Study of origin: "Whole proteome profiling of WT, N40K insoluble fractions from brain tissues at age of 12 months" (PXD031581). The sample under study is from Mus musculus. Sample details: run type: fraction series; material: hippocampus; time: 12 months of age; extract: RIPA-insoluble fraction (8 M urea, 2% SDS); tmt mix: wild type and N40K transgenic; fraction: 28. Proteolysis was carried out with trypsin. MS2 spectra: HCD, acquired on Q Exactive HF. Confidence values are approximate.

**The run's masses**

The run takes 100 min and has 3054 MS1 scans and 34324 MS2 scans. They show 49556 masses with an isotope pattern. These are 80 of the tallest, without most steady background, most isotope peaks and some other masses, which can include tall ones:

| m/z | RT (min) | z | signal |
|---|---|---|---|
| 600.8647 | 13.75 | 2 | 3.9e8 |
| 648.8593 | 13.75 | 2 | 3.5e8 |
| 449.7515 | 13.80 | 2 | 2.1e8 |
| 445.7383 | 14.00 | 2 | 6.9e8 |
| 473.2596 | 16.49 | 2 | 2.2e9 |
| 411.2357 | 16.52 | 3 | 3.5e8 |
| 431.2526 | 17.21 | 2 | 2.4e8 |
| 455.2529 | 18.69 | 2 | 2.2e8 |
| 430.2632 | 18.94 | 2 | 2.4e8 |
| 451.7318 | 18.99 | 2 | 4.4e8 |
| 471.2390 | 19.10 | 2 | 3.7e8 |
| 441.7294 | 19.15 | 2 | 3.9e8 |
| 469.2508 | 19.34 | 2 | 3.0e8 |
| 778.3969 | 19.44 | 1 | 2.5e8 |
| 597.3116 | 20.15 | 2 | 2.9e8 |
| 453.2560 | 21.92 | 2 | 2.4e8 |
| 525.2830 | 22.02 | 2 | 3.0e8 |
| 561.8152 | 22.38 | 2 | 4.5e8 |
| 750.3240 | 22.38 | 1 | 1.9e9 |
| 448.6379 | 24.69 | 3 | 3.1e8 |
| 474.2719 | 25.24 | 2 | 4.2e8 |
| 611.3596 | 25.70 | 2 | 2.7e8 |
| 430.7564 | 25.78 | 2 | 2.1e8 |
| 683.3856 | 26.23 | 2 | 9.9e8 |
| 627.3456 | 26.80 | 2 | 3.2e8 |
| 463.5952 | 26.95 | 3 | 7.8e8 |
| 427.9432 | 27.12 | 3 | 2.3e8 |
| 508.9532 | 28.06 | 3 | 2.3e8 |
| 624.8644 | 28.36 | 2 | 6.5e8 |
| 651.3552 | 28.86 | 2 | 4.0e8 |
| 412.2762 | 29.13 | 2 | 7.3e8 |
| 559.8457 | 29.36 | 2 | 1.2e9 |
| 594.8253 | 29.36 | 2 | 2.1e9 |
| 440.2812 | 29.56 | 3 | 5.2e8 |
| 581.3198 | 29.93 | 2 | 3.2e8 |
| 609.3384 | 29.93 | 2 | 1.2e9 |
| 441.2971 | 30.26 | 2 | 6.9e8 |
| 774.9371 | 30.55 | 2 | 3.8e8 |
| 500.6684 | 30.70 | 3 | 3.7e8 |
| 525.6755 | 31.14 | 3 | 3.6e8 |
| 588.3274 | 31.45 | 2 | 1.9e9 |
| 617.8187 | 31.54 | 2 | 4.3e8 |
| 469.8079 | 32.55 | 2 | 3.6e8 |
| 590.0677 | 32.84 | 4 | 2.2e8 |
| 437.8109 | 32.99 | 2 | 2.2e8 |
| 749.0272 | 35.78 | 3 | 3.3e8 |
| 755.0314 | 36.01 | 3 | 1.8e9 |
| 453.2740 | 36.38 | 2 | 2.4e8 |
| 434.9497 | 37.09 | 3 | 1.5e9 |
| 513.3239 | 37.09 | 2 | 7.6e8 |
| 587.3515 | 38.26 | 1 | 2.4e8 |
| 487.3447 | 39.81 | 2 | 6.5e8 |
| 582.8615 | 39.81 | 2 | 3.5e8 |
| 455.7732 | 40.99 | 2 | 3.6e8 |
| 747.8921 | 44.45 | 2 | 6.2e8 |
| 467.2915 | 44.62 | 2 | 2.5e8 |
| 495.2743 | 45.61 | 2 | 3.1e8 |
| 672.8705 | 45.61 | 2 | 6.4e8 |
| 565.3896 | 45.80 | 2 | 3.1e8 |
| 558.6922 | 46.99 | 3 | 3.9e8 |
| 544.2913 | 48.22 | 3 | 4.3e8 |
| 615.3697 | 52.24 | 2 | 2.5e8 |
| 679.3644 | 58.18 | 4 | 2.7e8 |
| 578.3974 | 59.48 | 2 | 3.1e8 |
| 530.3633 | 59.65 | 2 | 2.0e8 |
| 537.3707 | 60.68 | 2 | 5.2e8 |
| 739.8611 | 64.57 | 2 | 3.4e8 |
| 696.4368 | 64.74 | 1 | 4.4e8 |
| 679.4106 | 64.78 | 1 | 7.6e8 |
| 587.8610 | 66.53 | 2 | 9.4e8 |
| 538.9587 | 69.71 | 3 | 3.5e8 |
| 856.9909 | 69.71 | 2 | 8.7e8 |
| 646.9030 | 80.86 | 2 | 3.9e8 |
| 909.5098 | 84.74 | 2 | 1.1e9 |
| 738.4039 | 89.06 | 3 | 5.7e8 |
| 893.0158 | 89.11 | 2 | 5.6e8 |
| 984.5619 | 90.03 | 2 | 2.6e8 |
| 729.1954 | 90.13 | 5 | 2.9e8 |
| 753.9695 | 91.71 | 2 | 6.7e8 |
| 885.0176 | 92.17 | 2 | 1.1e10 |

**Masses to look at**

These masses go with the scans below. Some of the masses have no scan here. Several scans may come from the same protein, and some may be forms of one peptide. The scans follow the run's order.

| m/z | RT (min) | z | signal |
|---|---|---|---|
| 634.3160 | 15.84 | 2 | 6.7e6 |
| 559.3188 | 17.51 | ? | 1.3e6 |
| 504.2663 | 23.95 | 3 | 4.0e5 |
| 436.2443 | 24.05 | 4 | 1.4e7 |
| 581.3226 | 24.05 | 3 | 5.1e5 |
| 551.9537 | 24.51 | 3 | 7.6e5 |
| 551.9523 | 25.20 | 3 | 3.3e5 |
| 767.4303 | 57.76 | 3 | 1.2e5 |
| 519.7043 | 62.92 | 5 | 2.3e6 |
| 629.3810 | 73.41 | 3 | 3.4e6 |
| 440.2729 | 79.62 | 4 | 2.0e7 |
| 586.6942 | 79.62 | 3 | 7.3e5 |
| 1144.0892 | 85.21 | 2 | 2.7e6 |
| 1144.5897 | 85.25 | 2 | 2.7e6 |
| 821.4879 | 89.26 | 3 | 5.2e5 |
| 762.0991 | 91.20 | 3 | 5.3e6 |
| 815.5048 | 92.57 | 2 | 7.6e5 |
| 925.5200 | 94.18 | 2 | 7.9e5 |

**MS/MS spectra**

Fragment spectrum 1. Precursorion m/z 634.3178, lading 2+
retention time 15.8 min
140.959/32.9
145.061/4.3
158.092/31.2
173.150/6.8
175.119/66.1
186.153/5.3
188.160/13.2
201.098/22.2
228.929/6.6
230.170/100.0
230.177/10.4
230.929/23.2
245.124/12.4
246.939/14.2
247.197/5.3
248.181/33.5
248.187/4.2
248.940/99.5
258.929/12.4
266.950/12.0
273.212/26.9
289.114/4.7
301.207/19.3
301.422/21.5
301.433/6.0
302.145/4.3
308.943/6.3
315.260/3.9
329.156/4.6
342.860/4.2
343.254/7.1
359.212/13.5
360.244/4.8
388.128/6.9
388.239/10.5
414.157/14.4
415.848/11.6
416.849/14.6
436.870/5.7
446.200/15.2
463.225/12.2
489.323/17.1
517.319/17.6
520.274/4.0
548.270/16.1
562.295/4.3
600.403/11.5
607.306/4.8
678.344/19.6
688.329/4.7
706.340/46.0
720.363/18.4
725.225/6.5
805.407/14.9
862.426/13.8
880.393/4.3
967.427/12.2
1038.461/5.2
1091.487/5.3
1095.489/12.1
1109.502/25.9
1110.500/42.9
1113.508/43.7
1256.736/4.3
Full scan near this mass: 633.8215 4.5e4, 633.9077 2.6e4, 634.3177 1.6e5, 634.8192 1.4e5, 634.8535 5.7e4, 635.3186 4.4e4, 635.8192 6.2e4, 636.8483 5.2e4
Ions assigned: 175.119 [y1 +R]; 463.225 [y5]; 562.295 [y6 +V]; 720.363 [y8 +SA]; 880.393 [y9 +C[Carbamidomethyl]]; 967.427 [y10 +S]; 301.207 [b1 +[TMT6plex]-A]; 388.239 [b2 +S]; 548.270 [b3 +C[Carbamidomethyl]]; 706.340 [b5 +SA]; 805.407 [b6 +V]; 862.426 [b7 +G]; 158.092 [y1-NH3]; 245.124 [y2-NH3]; 302.145 [y3-NH3]; 446.200 [y5-NH3]; 688.329 [b5-H2O]; 273.212 [a1]; 360.244 [a2]; 520.274 [a3]; 678.344 [a5]; 289.114 [int(GSGS)]; 230.170 [intact tag]
Likeliest peptide: [TMT6plex]-ASC[Carbamidomethyl]SAVGSGSR
Certainty: confident, 99%
Other contenders: none

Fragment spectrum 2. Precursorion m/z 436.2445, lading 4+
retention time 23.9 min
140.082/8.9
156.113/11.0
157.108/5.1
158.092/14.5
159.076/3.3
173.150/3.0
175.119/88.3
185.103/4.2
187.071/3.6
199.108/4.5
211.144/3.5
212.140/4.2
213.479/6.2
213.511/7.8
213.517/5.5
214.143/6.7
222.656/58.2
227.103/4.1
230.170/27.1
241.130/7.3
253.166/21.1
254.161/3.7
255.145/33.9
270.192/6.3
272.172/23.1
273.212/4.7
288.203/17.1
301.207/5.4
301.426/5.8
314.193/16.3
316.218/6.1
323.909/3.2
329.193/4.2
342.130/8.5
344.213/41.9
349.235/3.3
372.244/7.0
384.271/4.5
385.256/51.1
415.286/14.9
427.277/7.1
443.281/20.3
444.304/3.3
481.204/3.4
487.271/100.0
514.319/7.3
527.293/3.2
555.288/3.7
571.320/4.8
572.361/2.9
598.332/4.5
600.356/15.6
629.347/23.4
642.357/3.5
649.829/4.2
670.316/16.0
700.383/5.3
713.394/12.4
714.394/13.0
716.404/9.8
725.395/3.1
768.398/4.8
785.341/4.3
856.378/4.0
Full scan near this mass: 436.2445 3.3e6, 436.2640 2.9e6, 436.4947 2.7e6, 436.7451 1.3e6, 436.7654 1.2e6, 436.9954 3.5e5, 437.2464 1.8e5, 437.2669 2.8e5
Ions assigned: 175.119 [y1 +R]; 444.304 [y3 +LR]; 222.656 [y3^2+]; 344.213 [b1 +[TMT6plex]-N]; 443.281 [b2 +V]; 514.319 [b3 +A]; 629.347 [b4 +D]; 700.383 [b5 +A]; 649.829 [b10^2+]; 157.108 [y1-H2O]; 158.092 [y1-NH3]; 314.193 [y2-NH3]; 427.277 [y3-NH3]; 214.143 [y3-NH3^2+]; 768.398 [y6-NH3]; 316.218 [a1]; 415.286 [a2]; 329.193 [int(ATR)]; 342.130 [int(PED)]; 230.170 [intact tag]
Likeliest peptide: [TMT6plex]-NVADATRPEDLRR
Certainty: confident, 99%
Other contenders: none

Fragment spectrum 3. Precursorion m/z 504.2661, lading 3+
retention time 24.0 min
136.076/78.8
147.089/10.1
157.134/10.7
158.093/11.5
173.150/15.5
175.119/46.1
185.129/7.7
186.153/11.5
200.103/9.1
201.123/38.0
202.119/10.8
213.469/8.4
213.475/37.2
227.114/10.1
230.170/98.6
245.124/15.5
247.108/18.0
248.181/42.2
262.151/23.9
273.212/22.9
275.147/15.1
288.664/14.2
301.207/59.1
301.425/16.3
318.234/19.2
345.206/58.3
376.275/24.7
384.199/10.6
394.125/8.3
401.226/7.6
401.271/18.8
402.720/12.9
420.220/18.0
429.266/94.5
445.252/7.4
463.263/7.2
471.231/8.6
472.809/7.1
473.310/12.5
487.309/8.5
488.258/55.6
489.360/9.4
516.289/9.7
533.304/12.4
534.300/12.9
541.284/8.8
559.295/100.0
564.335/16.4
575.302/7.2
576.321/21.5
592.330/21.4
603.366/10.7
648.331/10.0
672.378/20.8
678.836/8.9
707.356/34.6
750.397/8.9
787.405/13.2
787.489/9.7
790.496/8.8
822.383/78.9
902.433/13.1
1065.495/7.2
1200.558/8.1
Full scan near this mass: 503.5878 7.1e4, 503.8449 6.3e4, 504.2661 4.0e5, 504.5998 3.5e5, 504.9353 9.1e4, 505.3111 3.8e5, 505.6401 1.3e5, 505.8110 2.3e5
Ions assigned: 175.119 [y1 +R]; 262.151 [y2 +S]; 576.321 [y5 +ASR]; 288.664 [y5^2+]; 345.206 [y6^2+ +I]; 402.720 [y7^2+ +D]; 301.207 [b1 +[TMT6plex]-A]; 429.266 [b2 +Q]; 592.330 [b3 +Y]; 707.356 [b4 +D]; 822.383 [b5 +D]; 158.093 [y1-NH3]; 245.124 [y2-NH3]; 401.226 [y3-NH3]; 488.258 [y4-NH3]; 559.295 [y5-NH3]; 672.378 [y6-NH3]; 787.405 [y7-NH3]; 902.433 [y8-NH3]; 1065.495 [y9-NH3]; 575.302 [b3-NH3]; 273.212 [a1]; 401.271 [a2]; 564.335 [a3]; 157.134 [int(IA-CO)]; 185.129 [int(IA)]; 394.125 [int(YDD)]; 136.076 [immonium Y]; 230.170 [intact tag]
Likeliest peptide: [TMT6plex]-AQYDDIASRSR
Certainty: confident, 99%
Other contenders: none

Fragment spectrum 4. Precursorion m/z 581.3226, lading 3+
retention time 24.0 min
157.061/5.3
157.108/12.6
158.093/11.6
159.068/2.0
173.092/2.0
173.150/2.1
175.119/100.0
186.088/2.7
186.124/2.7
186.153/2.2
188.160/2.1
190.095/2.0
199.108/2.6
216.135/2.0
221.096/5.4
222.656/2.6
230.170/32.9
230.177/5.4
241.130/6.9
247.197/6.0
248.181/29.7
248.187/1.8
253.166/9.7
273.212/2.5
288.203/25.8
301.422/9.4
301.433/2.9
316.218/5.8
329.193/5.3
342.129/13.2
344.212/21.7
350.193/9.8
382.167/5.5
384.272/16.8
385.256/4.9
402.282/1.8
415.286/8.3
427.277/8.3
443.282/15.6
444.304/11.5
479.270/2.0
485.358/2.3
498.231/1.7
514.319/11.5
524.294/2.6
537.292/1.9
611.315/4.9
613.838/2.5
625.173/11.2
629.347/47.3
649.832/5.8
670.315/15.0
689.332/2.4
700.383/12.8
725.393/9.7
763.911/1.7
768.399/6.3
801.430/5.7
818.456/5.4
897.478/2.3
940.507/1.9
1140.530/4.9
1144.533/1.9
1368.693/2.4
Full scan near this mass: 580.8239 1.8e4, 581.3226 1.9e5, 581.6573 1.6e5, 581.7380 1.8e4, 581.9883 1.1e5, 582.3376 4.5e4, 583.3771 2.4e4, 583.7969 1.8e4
Same neutral mass as scan 2, in a different charge state and at about the same time. Recurring here: that scan's b2, b3, b4, b5, b10^2+, y1, y3 and y3^2+.
Ions assigned: 175.119 [y1 +R]; 444.304 [y3 +LR]; 222.656 [y3^2+]; 344.212 [b1 +[TMT6plex]-N]; 443.282 [b2 +V]; 514.319 [b3 +A]; 629.347 [b4 +D]; 700.383 [b5 +A]; 801.430 [b6 +T]; 479.270 [b7^2+ +R]; 649.832 [b10^2+ +PED]; 157.108 [y1-H2O]; 158.093 [y1-NH3]; 427.277 [y3-NH3]; 768.399 [y6-NH3]; 940.507 [b7-NH3]; 316.218 [a1]; 415.286 [a2]; 173.092 [int(AT)]; 329.193 [int(ATR)]; 342.129 [int(PED)]; 498.231 [int(RPED)]; 611.315 [int(PEDLR)]; 230.170 [intact tag]
Likeliest peptide: [TMT6plex]-NVADATRPEDLRR
Certainty: confident, 99%
Other contenders: none

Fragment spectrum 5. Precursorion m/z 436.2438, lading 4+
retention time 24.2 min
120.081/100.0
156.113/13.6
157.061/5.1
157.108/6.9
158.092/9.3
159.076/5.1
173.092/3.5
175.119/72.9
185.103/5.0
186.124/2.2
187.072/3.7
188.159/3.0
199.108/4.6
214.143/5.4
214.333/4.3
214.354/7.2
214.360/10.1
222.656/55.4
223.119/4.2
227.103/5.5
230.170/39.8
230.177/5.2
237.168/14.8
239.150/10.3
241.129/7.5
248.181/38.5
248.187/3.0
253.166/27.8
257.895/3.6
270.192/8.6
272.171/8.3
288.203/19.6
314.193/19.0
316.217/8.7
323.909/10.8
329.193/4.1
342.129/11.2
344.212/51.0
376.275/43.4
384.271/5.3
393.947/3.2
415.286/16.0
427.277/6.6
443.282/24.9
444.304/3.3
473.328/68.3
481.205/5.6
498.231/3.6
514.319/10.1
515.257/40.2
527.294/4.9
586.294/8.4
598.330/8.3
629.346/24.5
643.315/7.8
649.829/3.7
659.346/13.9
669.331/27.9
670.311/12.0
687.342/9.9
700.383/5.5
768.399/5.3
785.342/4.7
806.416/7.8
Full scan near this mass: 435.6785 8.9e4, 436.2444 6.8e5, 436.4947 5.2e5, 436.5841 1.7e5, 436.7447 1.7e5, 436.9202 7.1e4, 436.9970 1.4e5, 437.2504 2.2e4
The same neutral mass as scan 4, in a different charge state and at about the same time. The peaks in common include that scan's b2, b3, b4, b5, b10^2+, y1, y3 and y3^2+.
Ions assigned: 175.119 [y1 +R]; 444.304 [y3 +LR]; 222.656 [y3^2+]; 344.212 [b1 +[TMT6plex]-N]; 443.282 [b2 +V]; 514.319 [b3 +A]; 629.346 [b4 +D]; 700.383 [b5 +A]; 649.829 [b10^2+]; 157.108 [y1-H2O]; 158.092 [y1-NH3]; 314.193 [y2-NH3]; 427.277 [y3-NH3]; 214.143 [y3-NH3^2+]; 768.399 [y6-NH3]; 316.217 [a1]; 415.286 [a2]; 329.193 [int(ATR)]; 342.129 [int(PED)]; 498.231 [int(RPED)]; 230.170 [intact tag]
Likeliest peptide: [TMT6plex]-NVADATRPEDLRR
Certainty: confident, 99%
Other contenders: none

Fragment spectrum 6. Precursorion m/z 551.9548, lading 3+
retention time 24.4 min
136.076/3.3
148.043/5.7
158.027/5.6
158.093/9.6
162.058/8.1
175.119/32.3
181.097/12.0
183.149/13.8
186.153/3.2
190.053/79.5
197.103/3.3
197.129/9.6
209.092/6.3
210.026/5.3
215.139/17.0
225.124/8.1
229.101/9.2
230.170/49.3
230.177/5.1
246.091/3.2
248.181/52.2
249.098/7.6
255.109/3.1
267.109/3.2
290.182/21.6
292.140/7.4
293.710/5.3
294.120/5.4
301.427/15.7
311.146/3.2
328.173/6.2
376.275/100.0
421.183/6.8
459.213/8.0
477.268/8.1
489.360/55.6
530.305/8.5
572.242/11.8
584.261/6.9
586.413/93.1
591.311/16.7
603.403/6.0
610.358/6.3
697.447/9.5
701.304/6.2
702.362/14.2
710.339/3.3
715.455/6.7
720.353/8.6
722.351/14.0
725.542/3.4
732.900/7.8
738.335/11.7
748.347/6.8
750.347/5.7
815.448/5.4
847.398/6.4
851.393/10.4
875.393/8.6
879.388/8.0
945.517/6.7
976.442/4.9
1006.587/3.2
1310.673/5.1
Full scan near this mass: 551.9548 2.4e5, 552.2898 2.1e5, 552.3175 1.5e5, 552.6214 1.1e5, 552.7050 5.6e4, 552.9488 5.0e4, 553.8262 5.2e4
Ions assigned: 376.275 [y1 +K[TMT6plex]]; 489.360 [y2 +L]; 586.413 [y3 +P]; 293.710 [y3^2+]; 715.455 [y4 +E]; 1006.587 [y7 +PGH]; 610.358 [y9^2+ +GR]; 732.900 [y11^2+ +MN]; 190.053 [b1 +[Acetyl]-M[Oxidation]]; 697.447 [y4-H2O]; 584.261 [b5-CH4SO]; 738.335 [b7-CH4SO]; 875.393 [b8-CH4SO]; 162.058 [a1]; 246.091 [int(MN)]; 249.098 [int(HE-H2O)]; 267.109 [int(HE)]; 292.140 [int(PGH)]; 328.173 [int(NGR)]; 421.183 [int(PGHE)]; 459.213 [int(MNGR)]; 230.170 [intact tag]
Likeliest peptide: [Acetyl]-M[Oxidation]MNGRPGHEPLK[TMT6plex]
Certainty: confident, 99%
Other contenders: none

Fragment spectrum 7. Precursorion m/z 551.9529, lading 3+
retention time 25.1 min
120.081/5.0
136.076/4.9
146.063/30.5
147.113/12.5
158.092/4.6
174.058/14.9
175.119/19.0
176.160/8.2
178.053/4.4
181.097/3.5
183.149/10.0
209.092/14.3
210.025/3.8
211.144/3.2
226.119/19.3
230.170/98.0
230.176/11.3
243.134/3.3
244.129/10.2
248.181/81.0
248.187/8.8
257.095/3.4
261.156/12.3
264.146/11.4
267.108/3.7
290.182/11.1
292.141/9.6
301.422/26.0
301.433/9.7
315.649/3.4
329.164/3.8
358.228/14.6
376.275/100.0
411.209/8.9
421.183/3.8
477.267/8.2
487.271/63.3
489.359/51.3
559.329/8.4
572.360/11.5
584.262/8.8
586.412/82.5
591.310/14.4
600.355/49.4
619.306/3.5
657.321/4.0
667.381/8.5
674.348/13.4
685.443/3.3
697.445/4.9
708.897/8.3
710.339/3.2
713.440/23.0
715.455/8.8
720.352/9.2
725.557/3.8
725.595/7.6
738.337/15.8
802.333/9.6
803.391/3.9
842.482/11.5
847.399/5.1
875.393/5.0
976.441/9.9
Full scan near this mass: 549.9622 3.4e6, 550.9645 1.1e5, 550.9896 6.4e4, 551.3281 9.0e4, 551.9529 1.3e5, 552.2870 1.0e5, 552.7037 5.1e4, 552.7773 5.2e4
The same precursor as scan 6. A modification may sit on another residue here, which would move the fragments between the two sites. The peaks in common include scan 6's y1, y2, y3 and y4.
Ions assigned: 376.275 [y1 +K[TMT6plex]]; 489.359 [y2 +L]; 586.412 [y3 +P]; 715.455 [y4 +E]; 358.228 [y4^2+]; 667.381 [y10^2+]; 174.058 [b1 +[Acetyl]-M]; 802.333 [b7]; 697.445 [y4-H2O]; 257.095 [b2-CH4SO]; 584.262 [b5-CH4SO]; 738.337 [b7-CH4SO]; 875.393 [b8-CH4SO]; 146.063 [a1]; 292.141 [int(PGH)]; 421.183 [int(PGHE)]; 230.170 [intact tag]
Likeliest peptide: [Acetyl]-MM[Oxidation]NGRPGHEPLK[TMT6plex]
Certainty: fairly confident, 90%
Other contenders: [Acetyl]-M[Oxidation]MNGRPGHEPLK[TMT6plex] - doubtful, 5%
The site of the modification is ambiguous.

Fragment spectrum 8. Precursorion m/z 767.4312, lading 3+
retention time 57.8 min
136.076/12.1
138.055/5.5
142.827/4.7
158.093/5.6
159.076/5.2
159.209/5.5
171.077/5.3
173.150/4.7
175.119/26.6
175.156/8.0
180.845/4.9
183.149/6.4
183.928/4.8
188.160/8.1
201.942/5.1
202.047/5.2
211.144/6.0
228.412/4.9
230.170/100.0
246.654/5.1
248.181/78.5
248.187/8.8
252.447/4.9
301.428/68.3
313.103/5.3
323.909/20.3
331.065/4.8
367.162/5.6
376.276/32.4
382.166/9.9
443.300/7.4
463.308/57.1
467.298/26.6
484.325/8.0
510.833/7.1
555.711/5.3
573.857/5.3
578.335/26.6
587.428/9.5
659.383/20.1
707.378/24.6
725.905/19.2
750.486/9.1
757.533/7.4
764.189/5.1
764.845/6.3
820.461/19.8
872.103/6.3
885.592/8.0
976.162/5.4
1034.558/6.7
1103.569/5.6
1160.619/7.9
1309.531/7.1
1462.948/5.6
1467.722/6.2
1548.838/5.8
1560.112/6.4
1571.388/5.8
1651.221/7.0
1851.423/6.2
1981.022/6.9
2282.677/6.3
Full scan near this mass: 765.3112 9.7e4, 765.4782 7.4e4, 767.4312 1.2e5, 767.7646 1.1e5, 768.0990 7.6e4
Ions assigned: 376.276 [y1 +K[TMT6plex]]; 463.308 [y2 +S]; 578.335 [y3 +D]; 707.378 [y4 +E]; 820.461 [y5 +L]; 1034.558 [y7 +DV]; 587.428 [b1 +[TMT6plex]-K[TMT6plex]]; 757.533 [b3 +VA]; 885.592 [b4 +Q]; 443.300 [b4^2+]; 136.076 [immonium Y]; 230.170 [intact tag]
Likeliest peptide: [TMT6plex]-K[TMT6plex]VAQYM[Oxidation]ADVLEDSK[TMT6plex]
Certainty: confident, 99%
Other contenders: none

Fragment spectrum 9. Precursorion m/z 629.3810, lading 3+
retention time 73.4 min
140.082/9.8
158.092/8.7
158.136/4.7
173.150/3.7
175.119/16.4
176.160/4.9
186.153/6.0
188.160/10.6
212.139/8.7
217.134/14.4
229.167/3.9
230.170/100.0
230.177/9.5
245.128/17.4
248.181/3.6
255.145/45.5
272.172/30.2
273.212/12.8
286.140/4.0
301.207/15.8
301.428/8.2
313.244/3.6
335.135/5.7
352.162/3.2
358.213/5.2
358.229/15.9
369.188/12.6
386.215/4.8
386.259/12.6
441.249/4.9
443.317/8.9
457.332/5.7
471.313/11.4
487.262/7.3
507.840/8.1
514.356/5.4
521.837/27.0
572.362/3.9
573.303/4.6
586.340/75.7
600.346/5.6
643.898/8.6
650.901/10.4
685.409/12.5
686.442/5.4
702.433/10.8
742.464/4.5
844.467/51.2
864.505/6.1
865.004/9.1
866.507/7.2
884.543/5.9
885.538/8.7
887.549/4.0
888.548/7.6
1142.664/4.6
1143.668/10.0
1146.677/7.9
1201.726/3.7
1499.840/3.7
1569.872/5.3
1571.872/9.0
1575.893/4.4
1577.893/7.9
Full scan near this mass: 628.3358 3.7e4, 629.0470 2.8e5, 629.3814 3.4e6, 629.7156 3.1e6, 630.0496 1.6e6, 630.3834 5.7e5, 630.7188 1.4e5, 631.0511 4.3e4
Ions assigned: 175.119 [y1 +R]; 272.172 [y2 +P]; 386.215 [y3 +N]; 487.262 [y4 +T]; 600.346 [y5 +I]; 844.467 [y7 +PF]; 1201.726 [y8 +K[TMT6plex]]; 650.901 [y9^2+ +V]; 301.207 [b1 +[TMT6plex]-A]; 358.229 [b2 +G]; 471.313 [b3 +L]; 586.340 [b4 +D]; 685.409 [b5 +V]; 521.837 [b6^2+ +K[TMT6plex]]; 643.898 [b8^2+ +PF]; 158.092 [y1-NH3]; 255.145 [y2-NH3]; 369.188 [y3-NH3]; 273.212 [a1]; 443.317 [a3]; 217.134 [int(PF-CO)]; 245.128 [int(PF)]; 286.140 [int(GLD)]; 358.213 [int(PFI)]; 457.332 [int(VK[TMT6plex])]; 572.362 [int(DVK[TMT6plex])]; 573.303 [int(PFITN)]; 230.170 [intact tag]
Likeliest peptide: [TMT6plex]-AGLDVK[TMT6plex]PFITNPR
Certainty: confident, 99%
Other contenders: none

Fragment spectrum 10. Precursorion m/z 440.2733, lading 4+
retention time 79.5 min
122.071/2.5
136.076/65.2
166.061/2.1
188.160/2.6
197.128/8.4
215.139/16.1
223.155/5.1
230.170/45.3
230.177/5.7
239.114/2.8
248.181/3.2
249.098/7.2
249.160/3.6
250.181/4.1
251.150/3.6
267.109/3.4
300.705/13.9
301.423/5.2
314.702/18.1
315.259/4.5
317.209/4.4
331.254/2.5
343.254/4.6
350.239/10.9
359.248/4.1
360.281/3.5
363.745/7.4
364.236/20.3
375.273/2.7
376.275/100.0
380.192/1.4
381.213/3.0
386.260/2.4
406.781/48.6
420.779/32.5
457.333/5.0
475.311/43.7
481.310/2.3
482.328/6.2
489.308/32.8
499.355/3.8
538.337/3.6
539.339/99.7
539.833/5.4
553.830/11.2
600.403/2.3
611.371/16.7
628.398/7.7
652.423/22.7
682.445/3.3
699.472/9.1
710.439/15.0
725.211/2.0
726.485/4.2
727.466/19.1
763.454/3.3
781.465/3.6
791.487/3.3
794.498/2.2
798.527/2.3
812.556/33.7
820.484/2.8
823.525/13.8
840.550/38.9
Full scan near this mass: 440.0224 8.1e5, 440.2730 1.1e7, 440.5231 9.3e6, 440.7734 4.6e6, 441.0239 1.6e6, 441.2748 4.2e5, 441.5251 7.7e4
Ions assigned: 376.275 [y1 +K[TMT6plex]]; 539.339 [y2 +Y]; 652.423 [y3 +L]; 781.465 [y4 +E]; 343.254 [b1 +[TMT6plex]-L]; 499.355 [b2 +R]; 250.181 [b2^2+]; 628.398 [b3 +E]; 314.702 [b3^2+]; 727.466 [b4 +V]; 364.236 [b4^2+]; 840.550 [b5 +L]; 420.779 [b5^2+]; 489.308 [b6^2+ +H]; 553.830 [b7^2+ +E]; 359.248 [y1-NH3]; 763.454 [y4-H2O]; 482.328 [b2-NH3]; 611.371 [b3-NH3]; 710.439 [b4-NH3]; 823.525 [b5-NH3]; 315.259 [a1]; 600.403 [a3]; 699.472 [a4]; 812.556 [a5]; 223.155 [int(LH-CO)]; 239.114 [int(HE-CO)]; 249.098 [int(HE-H2O)]; 251.150 [int(LH)]; 267.109 [int(HE)]; 380.192 [int(LHE)]; 136.076 [immonium Y]; 230.170 [intact tag]
Likeliest peptide: [TMT6plex]-LREVLHELYK[TMT6plex]
Certainty: confident, 99%
Other contenders: none

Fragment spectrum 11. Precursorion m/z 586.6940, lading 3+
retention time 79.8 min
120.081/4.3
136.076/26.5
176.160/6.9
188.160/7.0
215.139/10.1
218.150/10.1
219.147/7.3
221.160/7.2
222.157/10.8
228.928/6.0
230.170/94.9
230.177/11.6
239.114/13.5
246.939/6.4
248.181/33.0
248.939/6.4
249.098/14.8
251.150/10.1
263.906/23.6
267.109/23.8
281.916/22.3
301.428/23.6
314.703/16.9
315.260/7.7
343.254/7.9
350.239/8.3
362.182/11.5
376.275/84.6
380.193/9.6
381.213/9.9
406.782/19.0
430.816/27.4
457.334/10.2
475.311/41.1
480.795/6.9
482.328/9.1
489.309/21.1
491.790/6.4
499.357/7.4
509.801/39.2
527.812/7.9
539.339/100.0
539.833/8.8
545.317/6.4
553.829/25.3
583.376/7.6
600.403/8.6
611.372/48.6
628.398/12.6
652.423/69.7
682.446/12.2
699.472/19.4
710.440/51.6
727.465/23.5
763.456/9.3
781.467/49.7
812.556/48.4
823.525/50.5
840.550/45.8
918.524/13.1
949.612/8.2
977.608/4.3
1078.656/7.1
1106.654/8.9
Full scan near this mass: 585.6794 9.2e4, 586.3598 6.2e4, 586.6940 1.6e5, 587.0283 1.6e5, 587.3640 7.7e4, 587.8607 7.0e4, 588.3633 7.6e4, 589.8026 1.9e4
The same neutral mass as scan 10, at another charge and at about the same time. Recurring here: that scan's b4, b5, b6^2+, b7^2+, y1, y2, y3 and y4.
Ions assigned: 376.275 [y1 +K[TMT6plex]]; 539.339 [y2 +Y]; 652.423 [y3 +L]; 781.467 [y4 +E]; 918.524 [y5 +H]; 343.254 [b1 +[TMT6plex]-L]; 499.357 [b2 +R]; 628.398 [b3 +E]; 314.703 [b3^2+]; 727.465 [b4 +V]; 840.550 [b5 +L]; 977.608 [b6 +H]; 489.309 [b6^2+]; 1106.654 [b7 +E]; 553.829 [b7^2+]; 763.456 [y4-H2O]; 482.328 [b2-NH3]; 611.372 [b3-NH3]; 710.440 [b4-NH3]; 823.525 [b5-NH3]; 480.795 [b6-NH3^2+]; 545.317 [b7-NH3^2+]; 315.260 [a1]; 600.403 [a3]; 699.472 [a4]; 812.556 [a5]; 949.612 [a6]; 1078.656 [a7]; 239.114 [int(HE-CO)]; 249.098 [int(HE-H2O)]; 251.150 [int(LH)]; 267.109 [int(HE)]; 362.182 [int(LHE-H2O)]; 380.193 [int(LHE)]; 136.076 [immonium Y]; 230.170 [intact tag]
Likeliest peptide: [TMT6plex]-LREVLHELYK[TMT6plex]
Certainty: confident, 99%
Other contenders: none

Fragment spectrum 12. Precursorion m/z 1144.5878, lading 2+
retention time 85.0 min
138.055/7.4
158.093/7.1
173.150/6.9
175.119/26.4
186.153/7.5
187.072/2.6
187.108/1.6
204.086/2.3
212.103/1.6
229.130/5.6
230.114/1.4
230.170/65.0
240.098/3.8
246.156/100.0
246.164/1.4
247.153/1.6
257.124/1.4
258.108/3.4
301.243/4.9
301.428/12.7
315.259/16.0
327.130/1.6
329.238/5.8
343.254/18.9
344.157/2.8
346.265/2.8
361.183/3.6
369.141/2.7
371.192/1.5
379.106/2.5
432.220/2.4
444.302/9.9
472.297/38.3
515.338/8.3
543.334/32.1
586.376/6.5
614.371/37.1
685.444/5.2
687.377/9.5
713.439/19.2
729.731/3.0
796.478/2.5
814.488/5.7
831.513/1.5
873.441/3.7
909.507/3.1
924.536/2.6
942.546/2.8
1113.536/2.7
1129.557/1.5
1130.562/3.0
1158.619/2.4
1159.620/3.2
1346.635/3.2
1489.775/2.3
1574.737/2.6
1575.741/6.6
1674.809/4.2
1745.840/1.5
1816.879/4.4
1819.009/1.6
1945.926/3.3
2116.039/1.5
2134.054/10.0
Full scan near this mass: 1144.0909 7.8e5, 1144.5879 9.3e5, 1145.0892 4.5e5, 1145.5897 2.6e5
Ions assigned: 175.119 [y1 +R]; 246.156 [y2 +A]; 361.183 [y3 +D]; 432.220 [y4 +A]; 687.377 [y7 +AAL]; 873.441 [y9 +GE]; 1745.840 [y17]; 1816.879 [y18 +A]; 1945.926 [y19 +E]; 343.254 [b1 +[TMT6plex]-L]; 472.297 [b2 +E]; 543.334 [b3 +A]; 614.371 [b4 +A]; 713.439 [b5 +V]; 814.488 [b6 +T]; 942.546 [b7 +Q]; 1158.619 [b9 +SE]; 158.093 [y1-NH3]; 229.130 [y2-NH3]; 344.157 [y3-NH3]; 796.478 [b6-H2O]; 924.536 [b7-H2O]; 315.259 [a1]; 444.302 [a2]; 515.338 [a3]; 586.376 [a4]; 685.444 [a5]; 187.072 [int(Q[Deamidated]G)]; 212.103 [int(TQ-H2O)]; 230.114 [int(TQ)]; 240.098 [int(EQ-H2O)]; 258.108 [int(EQ)]; 371.192 [int(EAAV)]; 230.170 [intact tag]; 1159.620 [b9 M+1]
Likeliest peptide: [TMT6plex]-LEAAVTQSEQQ[Deamidated]GEAALADAR
Certainty: tentative, 55%
Other contenders: [TMT6plex]-LEAAVTQSEQ[Deamidated]QGEAALADAR - tentative, 45%
The site of the modification is ambiguous.

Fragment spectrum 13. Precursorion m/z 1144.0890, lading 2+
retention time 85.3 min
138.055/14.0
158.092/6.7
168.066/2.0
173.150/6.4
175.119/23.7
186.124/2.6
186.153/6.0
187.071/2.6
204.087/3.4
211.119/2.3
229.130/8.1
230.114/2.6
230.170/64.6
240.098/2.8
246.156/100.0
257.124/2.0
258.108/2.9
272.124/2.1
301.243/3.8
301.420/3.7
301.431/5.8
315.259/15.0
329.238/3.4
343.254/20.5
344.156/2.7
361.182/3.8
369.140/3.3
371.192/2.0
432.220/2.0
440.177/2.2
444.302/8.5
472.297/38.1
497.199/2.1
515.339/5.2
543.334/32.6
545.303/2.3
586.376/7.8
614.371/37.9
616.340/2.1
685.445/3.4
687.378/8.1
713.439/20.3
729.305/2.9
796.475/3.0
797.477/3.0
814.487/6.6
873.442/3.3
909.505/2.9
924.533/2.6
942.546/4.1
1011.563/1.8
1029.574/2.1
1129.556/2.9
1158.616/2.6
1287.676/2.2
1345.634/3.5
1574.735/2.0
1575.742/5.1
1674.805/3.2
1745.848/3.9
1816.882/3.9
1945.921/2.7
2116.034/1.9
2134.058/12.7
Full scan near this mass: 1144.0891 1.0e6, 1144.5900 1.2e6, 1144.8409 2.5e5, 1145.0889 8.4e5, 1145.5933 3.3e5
Ions assigned: 175.119 [y1 +R]; 246.156 [y2 +A]; 361.182 [y3 +D]; 432.220 [y4 +A]; 545.303 [y5 +L]; 616.340 [y6 +A]; 687.378 [y7 +A]; 873.442 [y9 +GE]; 1129.556 [y11 +QQ]; 1345.634 [y13 +SE]; 1574.735 [y15 +TQ]; 343.254 [b1 +[TMT6plex]-L]; 472.297 [b2 +E]; 543.334 [b3 +A]; 614.371 [b4 +A]; 713.439 [b5 +V]; 814.487 [b6 +T]; 942.546 [b7 +Q]; 1029.574 [b8 +S]; 1158.616 [b9 +E]; 158.092 [y1-NH3]; 229.130 [y2-NH3]; 344.156 [y3-NH3]; 796.475 [b6-H2O]; 924.533 [b7-H2O]; 1011.563 [b8-H2O]; 315.259 [a1]; 444.302 [a2]; 515.339 [a3]; 586.376 [a4]; 685.445 [a5]; 187.071 [int(GE)]; 230.114 [int(TQ)]; 240.098 [int(EQ-H2O)]; 257.124 [int(QQ)]; 258.108 [int(EQ)]; 272.124 [int(EAA)]; 371.192 [int(EAAV)]; 230.170 [intact tag]; 797.477 [b6-H2O M+1]
Likeliest peptide: [TMT6plex]-LEAAVTQSEQQGEAALADAR
Certainty: confident, 99%
Other contenders: none

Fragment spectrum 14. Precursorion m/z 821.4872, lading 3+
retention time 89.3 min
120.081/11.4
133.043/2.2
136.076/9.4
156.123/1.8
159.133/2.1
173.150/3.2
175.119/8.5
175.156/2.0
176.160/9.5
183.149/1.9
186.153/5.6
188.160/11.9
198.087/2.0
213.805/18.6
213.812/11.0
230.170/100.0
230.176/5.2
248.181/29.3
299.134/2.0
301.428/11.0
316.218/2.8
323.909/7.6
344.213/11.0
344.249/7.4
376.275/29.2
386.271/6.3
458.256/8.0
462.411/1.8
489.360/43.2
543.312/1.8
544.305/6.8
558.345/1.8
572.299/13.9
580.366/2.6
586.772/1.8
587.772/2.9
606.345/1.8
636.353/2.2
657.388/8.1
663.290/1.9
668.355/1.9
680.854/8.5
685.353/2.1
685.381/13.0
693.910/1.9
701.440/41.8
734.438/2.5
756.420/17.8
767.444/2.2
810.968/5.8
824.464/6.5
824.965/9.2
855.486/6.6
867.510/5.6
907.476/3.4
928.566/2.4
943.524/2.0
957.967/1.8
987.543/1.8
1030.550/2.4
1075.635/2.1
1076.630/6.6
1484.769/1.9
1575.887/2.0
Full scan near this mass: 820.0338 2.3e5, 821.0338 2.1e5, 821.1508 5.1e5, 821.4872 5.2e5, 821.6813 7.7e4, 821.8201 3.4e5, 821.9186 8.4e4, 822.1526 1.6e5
Ions assigned: 376.275 [y1 +K[TMT6plex]]; 489.360 [y2 +L]; 701.440 [y4 +PD]; 928.566 [y6 +NI]; 1075.635 [y7 +F]; 344.213 [b1 +[TMT6plex]-N]; 458.256 [b2 +N]; 572.299 [b3 +N]; 685.381 [b4 +L]; 756.420 [b5 +A]; 855.486 [b6 +V]; 693.910 [b9^2+ +SSK[TMT6plex]]; 767.444 [b10^2+ +F]; 824.464 [b11^2+ +N]; 668.355 [b4-NH3]; 316.218 [a1]; 544.305 [a3]; 657.388 [a4]; 120.081 [immonium F]; 230.170 [intact tag]; 824.965 [b11^2+ M+1]; 1076.630 [y7 M+1]
Likeliest peptide: [TMT6plex]-NNNLAVSSK[TMT6plex]FNIPDLK[TMT6plex] picked at isotope +1
Certainty: confident, 99%
Other contenders: none

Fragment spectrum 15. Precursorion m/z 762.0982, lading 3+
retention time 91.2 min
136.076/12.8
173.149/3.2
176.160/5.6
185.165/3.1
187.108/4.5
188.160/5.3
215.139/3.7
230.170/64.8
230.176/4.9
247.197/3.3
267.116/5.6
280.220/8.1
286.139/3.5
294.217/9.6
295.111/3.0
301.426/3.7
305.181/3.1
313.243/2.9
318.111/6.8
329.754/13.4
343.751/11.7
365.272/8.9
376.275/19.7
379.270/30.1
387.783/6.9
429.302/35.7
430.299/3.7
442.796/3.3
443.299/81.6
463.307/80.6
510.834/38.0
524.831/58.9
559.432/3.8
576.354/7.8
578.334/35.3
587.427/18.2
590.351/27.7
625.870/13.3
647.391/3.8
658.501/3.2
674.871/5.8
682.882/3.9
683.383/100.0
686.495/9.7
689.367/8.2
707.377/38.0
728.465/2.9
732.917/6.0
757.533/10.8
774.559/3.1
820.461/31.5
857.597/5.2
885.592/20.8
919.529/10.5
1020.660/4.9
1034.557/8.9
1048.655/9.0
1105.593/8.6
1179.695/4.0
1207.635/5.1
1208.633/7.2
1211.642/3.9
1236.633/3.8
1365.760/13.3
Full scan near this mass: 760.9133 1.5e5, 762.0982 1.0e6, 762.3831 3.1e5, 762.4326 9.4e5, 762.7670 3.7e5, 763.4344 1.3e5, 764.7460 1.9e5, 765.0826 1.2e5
Against scan 8, the neutral mass is about 16.00 Da lighter. The peaks in common include scan 8's b4, b4^2+, y1, y2, y3, y4, y5 and y7.
Ions assigned: 376.275 [y1 +K[TMT6plex]]; 463.307 [y2 +S]; 578.334 [y3 +D]; 707.377 [y4 +E]; 820.461 [y5 +L]; 919.529 [y6 +V]; 1034.557 [y7 +D]; 1105.593 [y8 +A]; 1236.633 [y9 +M]; 587.427 [b1 +[TMT6plex]-K[TMT6plex]]; 294.217 [b1^2+]; 686.495 [b2 +V]; 343.751 [b2^2+]; 757.533 [b3 +A]; 379.270 [b3^2+]; 885.592 [b4 +Q]; 443.299 [b4^2+]; 1048.655 [b5 +Y]; 524.831 [b5^2+]; 1179.695 [b6 +M]; 590.351 [b6^2+]; 625.870 [b7^2+ +A]; 1365.760 [b8 +D]; 683.383 [b8^2+]; 732.917 [b9^2+ +V]; 689.367 [y4-H2O]; 674.871 [b8-NH3^2+]; 559.432 [a1]; 658.501 [a2]; 857.597 [a4]; 1020.660 [a5]; 267.116 [int(YM-CO)]; 286.139 [int(ADV)]; 295.111 [int(YM)]; 318.111 [int(MAD)]; 136.076 [immonium Y]; 230.170 [intact tag]
Likeliest peptide: [TMT6plex]-K[TMT6plex]VAQYMADVLEDSK[TMT6plex]
Certainty: confident, 99%
Other contenders: none

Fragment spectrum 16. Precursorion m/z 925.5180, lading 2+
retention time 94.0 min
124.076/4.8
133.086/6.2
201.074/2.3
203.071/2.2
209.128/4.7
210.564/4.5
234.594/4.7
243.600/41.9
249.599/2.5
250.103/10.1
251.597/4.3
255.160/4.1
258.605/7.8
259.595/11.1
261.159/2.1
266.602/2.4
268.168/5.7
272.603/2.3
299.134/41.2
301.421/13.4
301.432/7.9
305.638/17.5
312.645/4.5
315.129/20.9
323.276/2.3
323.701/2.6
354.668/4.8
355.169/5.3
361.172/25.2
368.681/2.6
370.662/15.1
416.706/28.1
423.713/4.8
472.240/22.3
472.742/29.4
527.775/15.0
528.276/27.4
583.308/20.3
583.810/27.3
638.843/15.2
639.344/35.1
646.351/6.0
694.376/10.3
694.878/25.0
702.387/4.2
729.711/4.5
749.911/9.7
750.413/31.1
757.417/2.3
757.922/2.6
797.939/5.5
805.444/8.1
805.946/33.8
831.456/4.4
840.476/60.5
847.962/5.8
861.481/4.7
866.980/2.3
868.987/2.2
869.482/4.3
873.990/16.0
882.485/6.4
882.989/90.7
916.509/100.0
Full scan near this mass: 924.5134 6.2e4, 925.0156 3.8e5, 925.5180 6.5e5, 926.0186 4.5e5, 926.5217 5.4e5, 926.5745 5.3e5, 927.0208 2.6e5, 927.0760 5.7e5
Ions assigned: none
Likeliest peptide: not identified

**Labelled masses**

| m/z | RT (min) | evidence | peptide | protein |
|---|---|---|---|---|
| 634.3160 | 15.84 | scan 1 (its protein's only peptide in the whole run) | [TMT6plex]-ASC[Carbamidomethyl]SAVGSGSR | Mark4 (rests on one peptide) |
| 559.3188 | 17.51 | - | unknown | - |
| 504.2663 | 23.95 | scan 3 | [TMT6plex]-AQYDDIASRSR | Krt86 (or a close relative), a contaminant |
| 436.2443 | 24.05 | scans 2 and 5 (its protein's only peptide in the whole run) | [TMT6plex]-NVADATRPEDLRR | Srsf12 (rests on one peptide) |
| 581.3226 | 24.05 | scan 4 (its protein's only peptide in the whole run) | [TMT6plex]-NVADATRPEDLRR | Srsf12 (rests on one peptide) |
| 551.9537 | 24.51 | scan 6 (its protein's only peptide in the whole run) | [Acetyl]-M[Oxidation]MNGRPGHEPLK[TMT6plex] | Ndufc2 (rests on one peptide) |
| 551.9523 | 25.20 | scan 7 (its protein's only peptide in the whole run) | [Acetyl]-MM[Oxidation]NGRPGHEPLK[TMT6plex] (site uncertain) | Ndufc2 (rests on one peptide) |
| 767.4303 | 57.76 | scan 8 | [TMT6plex]-K[TMT6plex]VAQYM[Oxidation]ADVLEDSK[TMT6plex] | Atp6v1c1 |
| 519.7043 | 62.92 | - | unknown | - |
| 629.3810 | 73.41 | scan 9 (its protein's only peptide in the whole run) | [TMT6plex]-AGLDVK[TMT6plex]PFITNPR | Aspa (rests on one peptide) |
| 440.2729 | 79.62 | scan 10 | [TMT6plex]-LREVLHELYK[TMT6plex] | Atp6v1c1 |
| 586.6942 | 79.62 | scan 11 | [TMT6plex]-LREVLHELYK[TMT6plex] | Atp6v1c1 |
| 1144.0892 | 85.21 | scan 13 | [TMT6plex]-LEAAVTQSEQQGEAALADAR | Krt86 (or a close relative), a contaminant |
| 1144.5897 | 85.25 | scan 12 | [TMT6plex]-LEAAVTQSEQQ[Deamidated]GEAALADAR (site uncertain) | Krt86 (or a close relative), a contaminant |
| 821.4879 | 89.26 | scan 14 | [TMT6plex]-NNNLAVSSK[TMT6plex]FNIPDLK[TMT6plex] picked at isotope +1 | Atp6v1c1 |
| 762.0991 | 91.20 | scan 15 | [TMT6plex]-K[TMT6plex]VAQYMADVLEDSK[TMT6plex] | Atp6v1c1 |
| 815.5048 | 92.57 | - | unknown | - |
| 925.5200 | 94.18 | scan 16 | unknown | - |

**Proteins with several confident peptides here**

- Scans 3, 12 and 13: 2 peptides of Keratin, type II cuticular Hb6 (Krt86, P97861), a common contaminant. These scans cover residues 280-290 and 346-365 of its 486 residues. Each could also come from a close relative.
- Scans 8, 10, 11, 14 and 15: 3 peptides of V-type proton ATPase subunit C 1 (Atp6v1c1, Q9Z1G3). These scans cover residues 29-44, 71-84 and 331-340 of its 382 residues.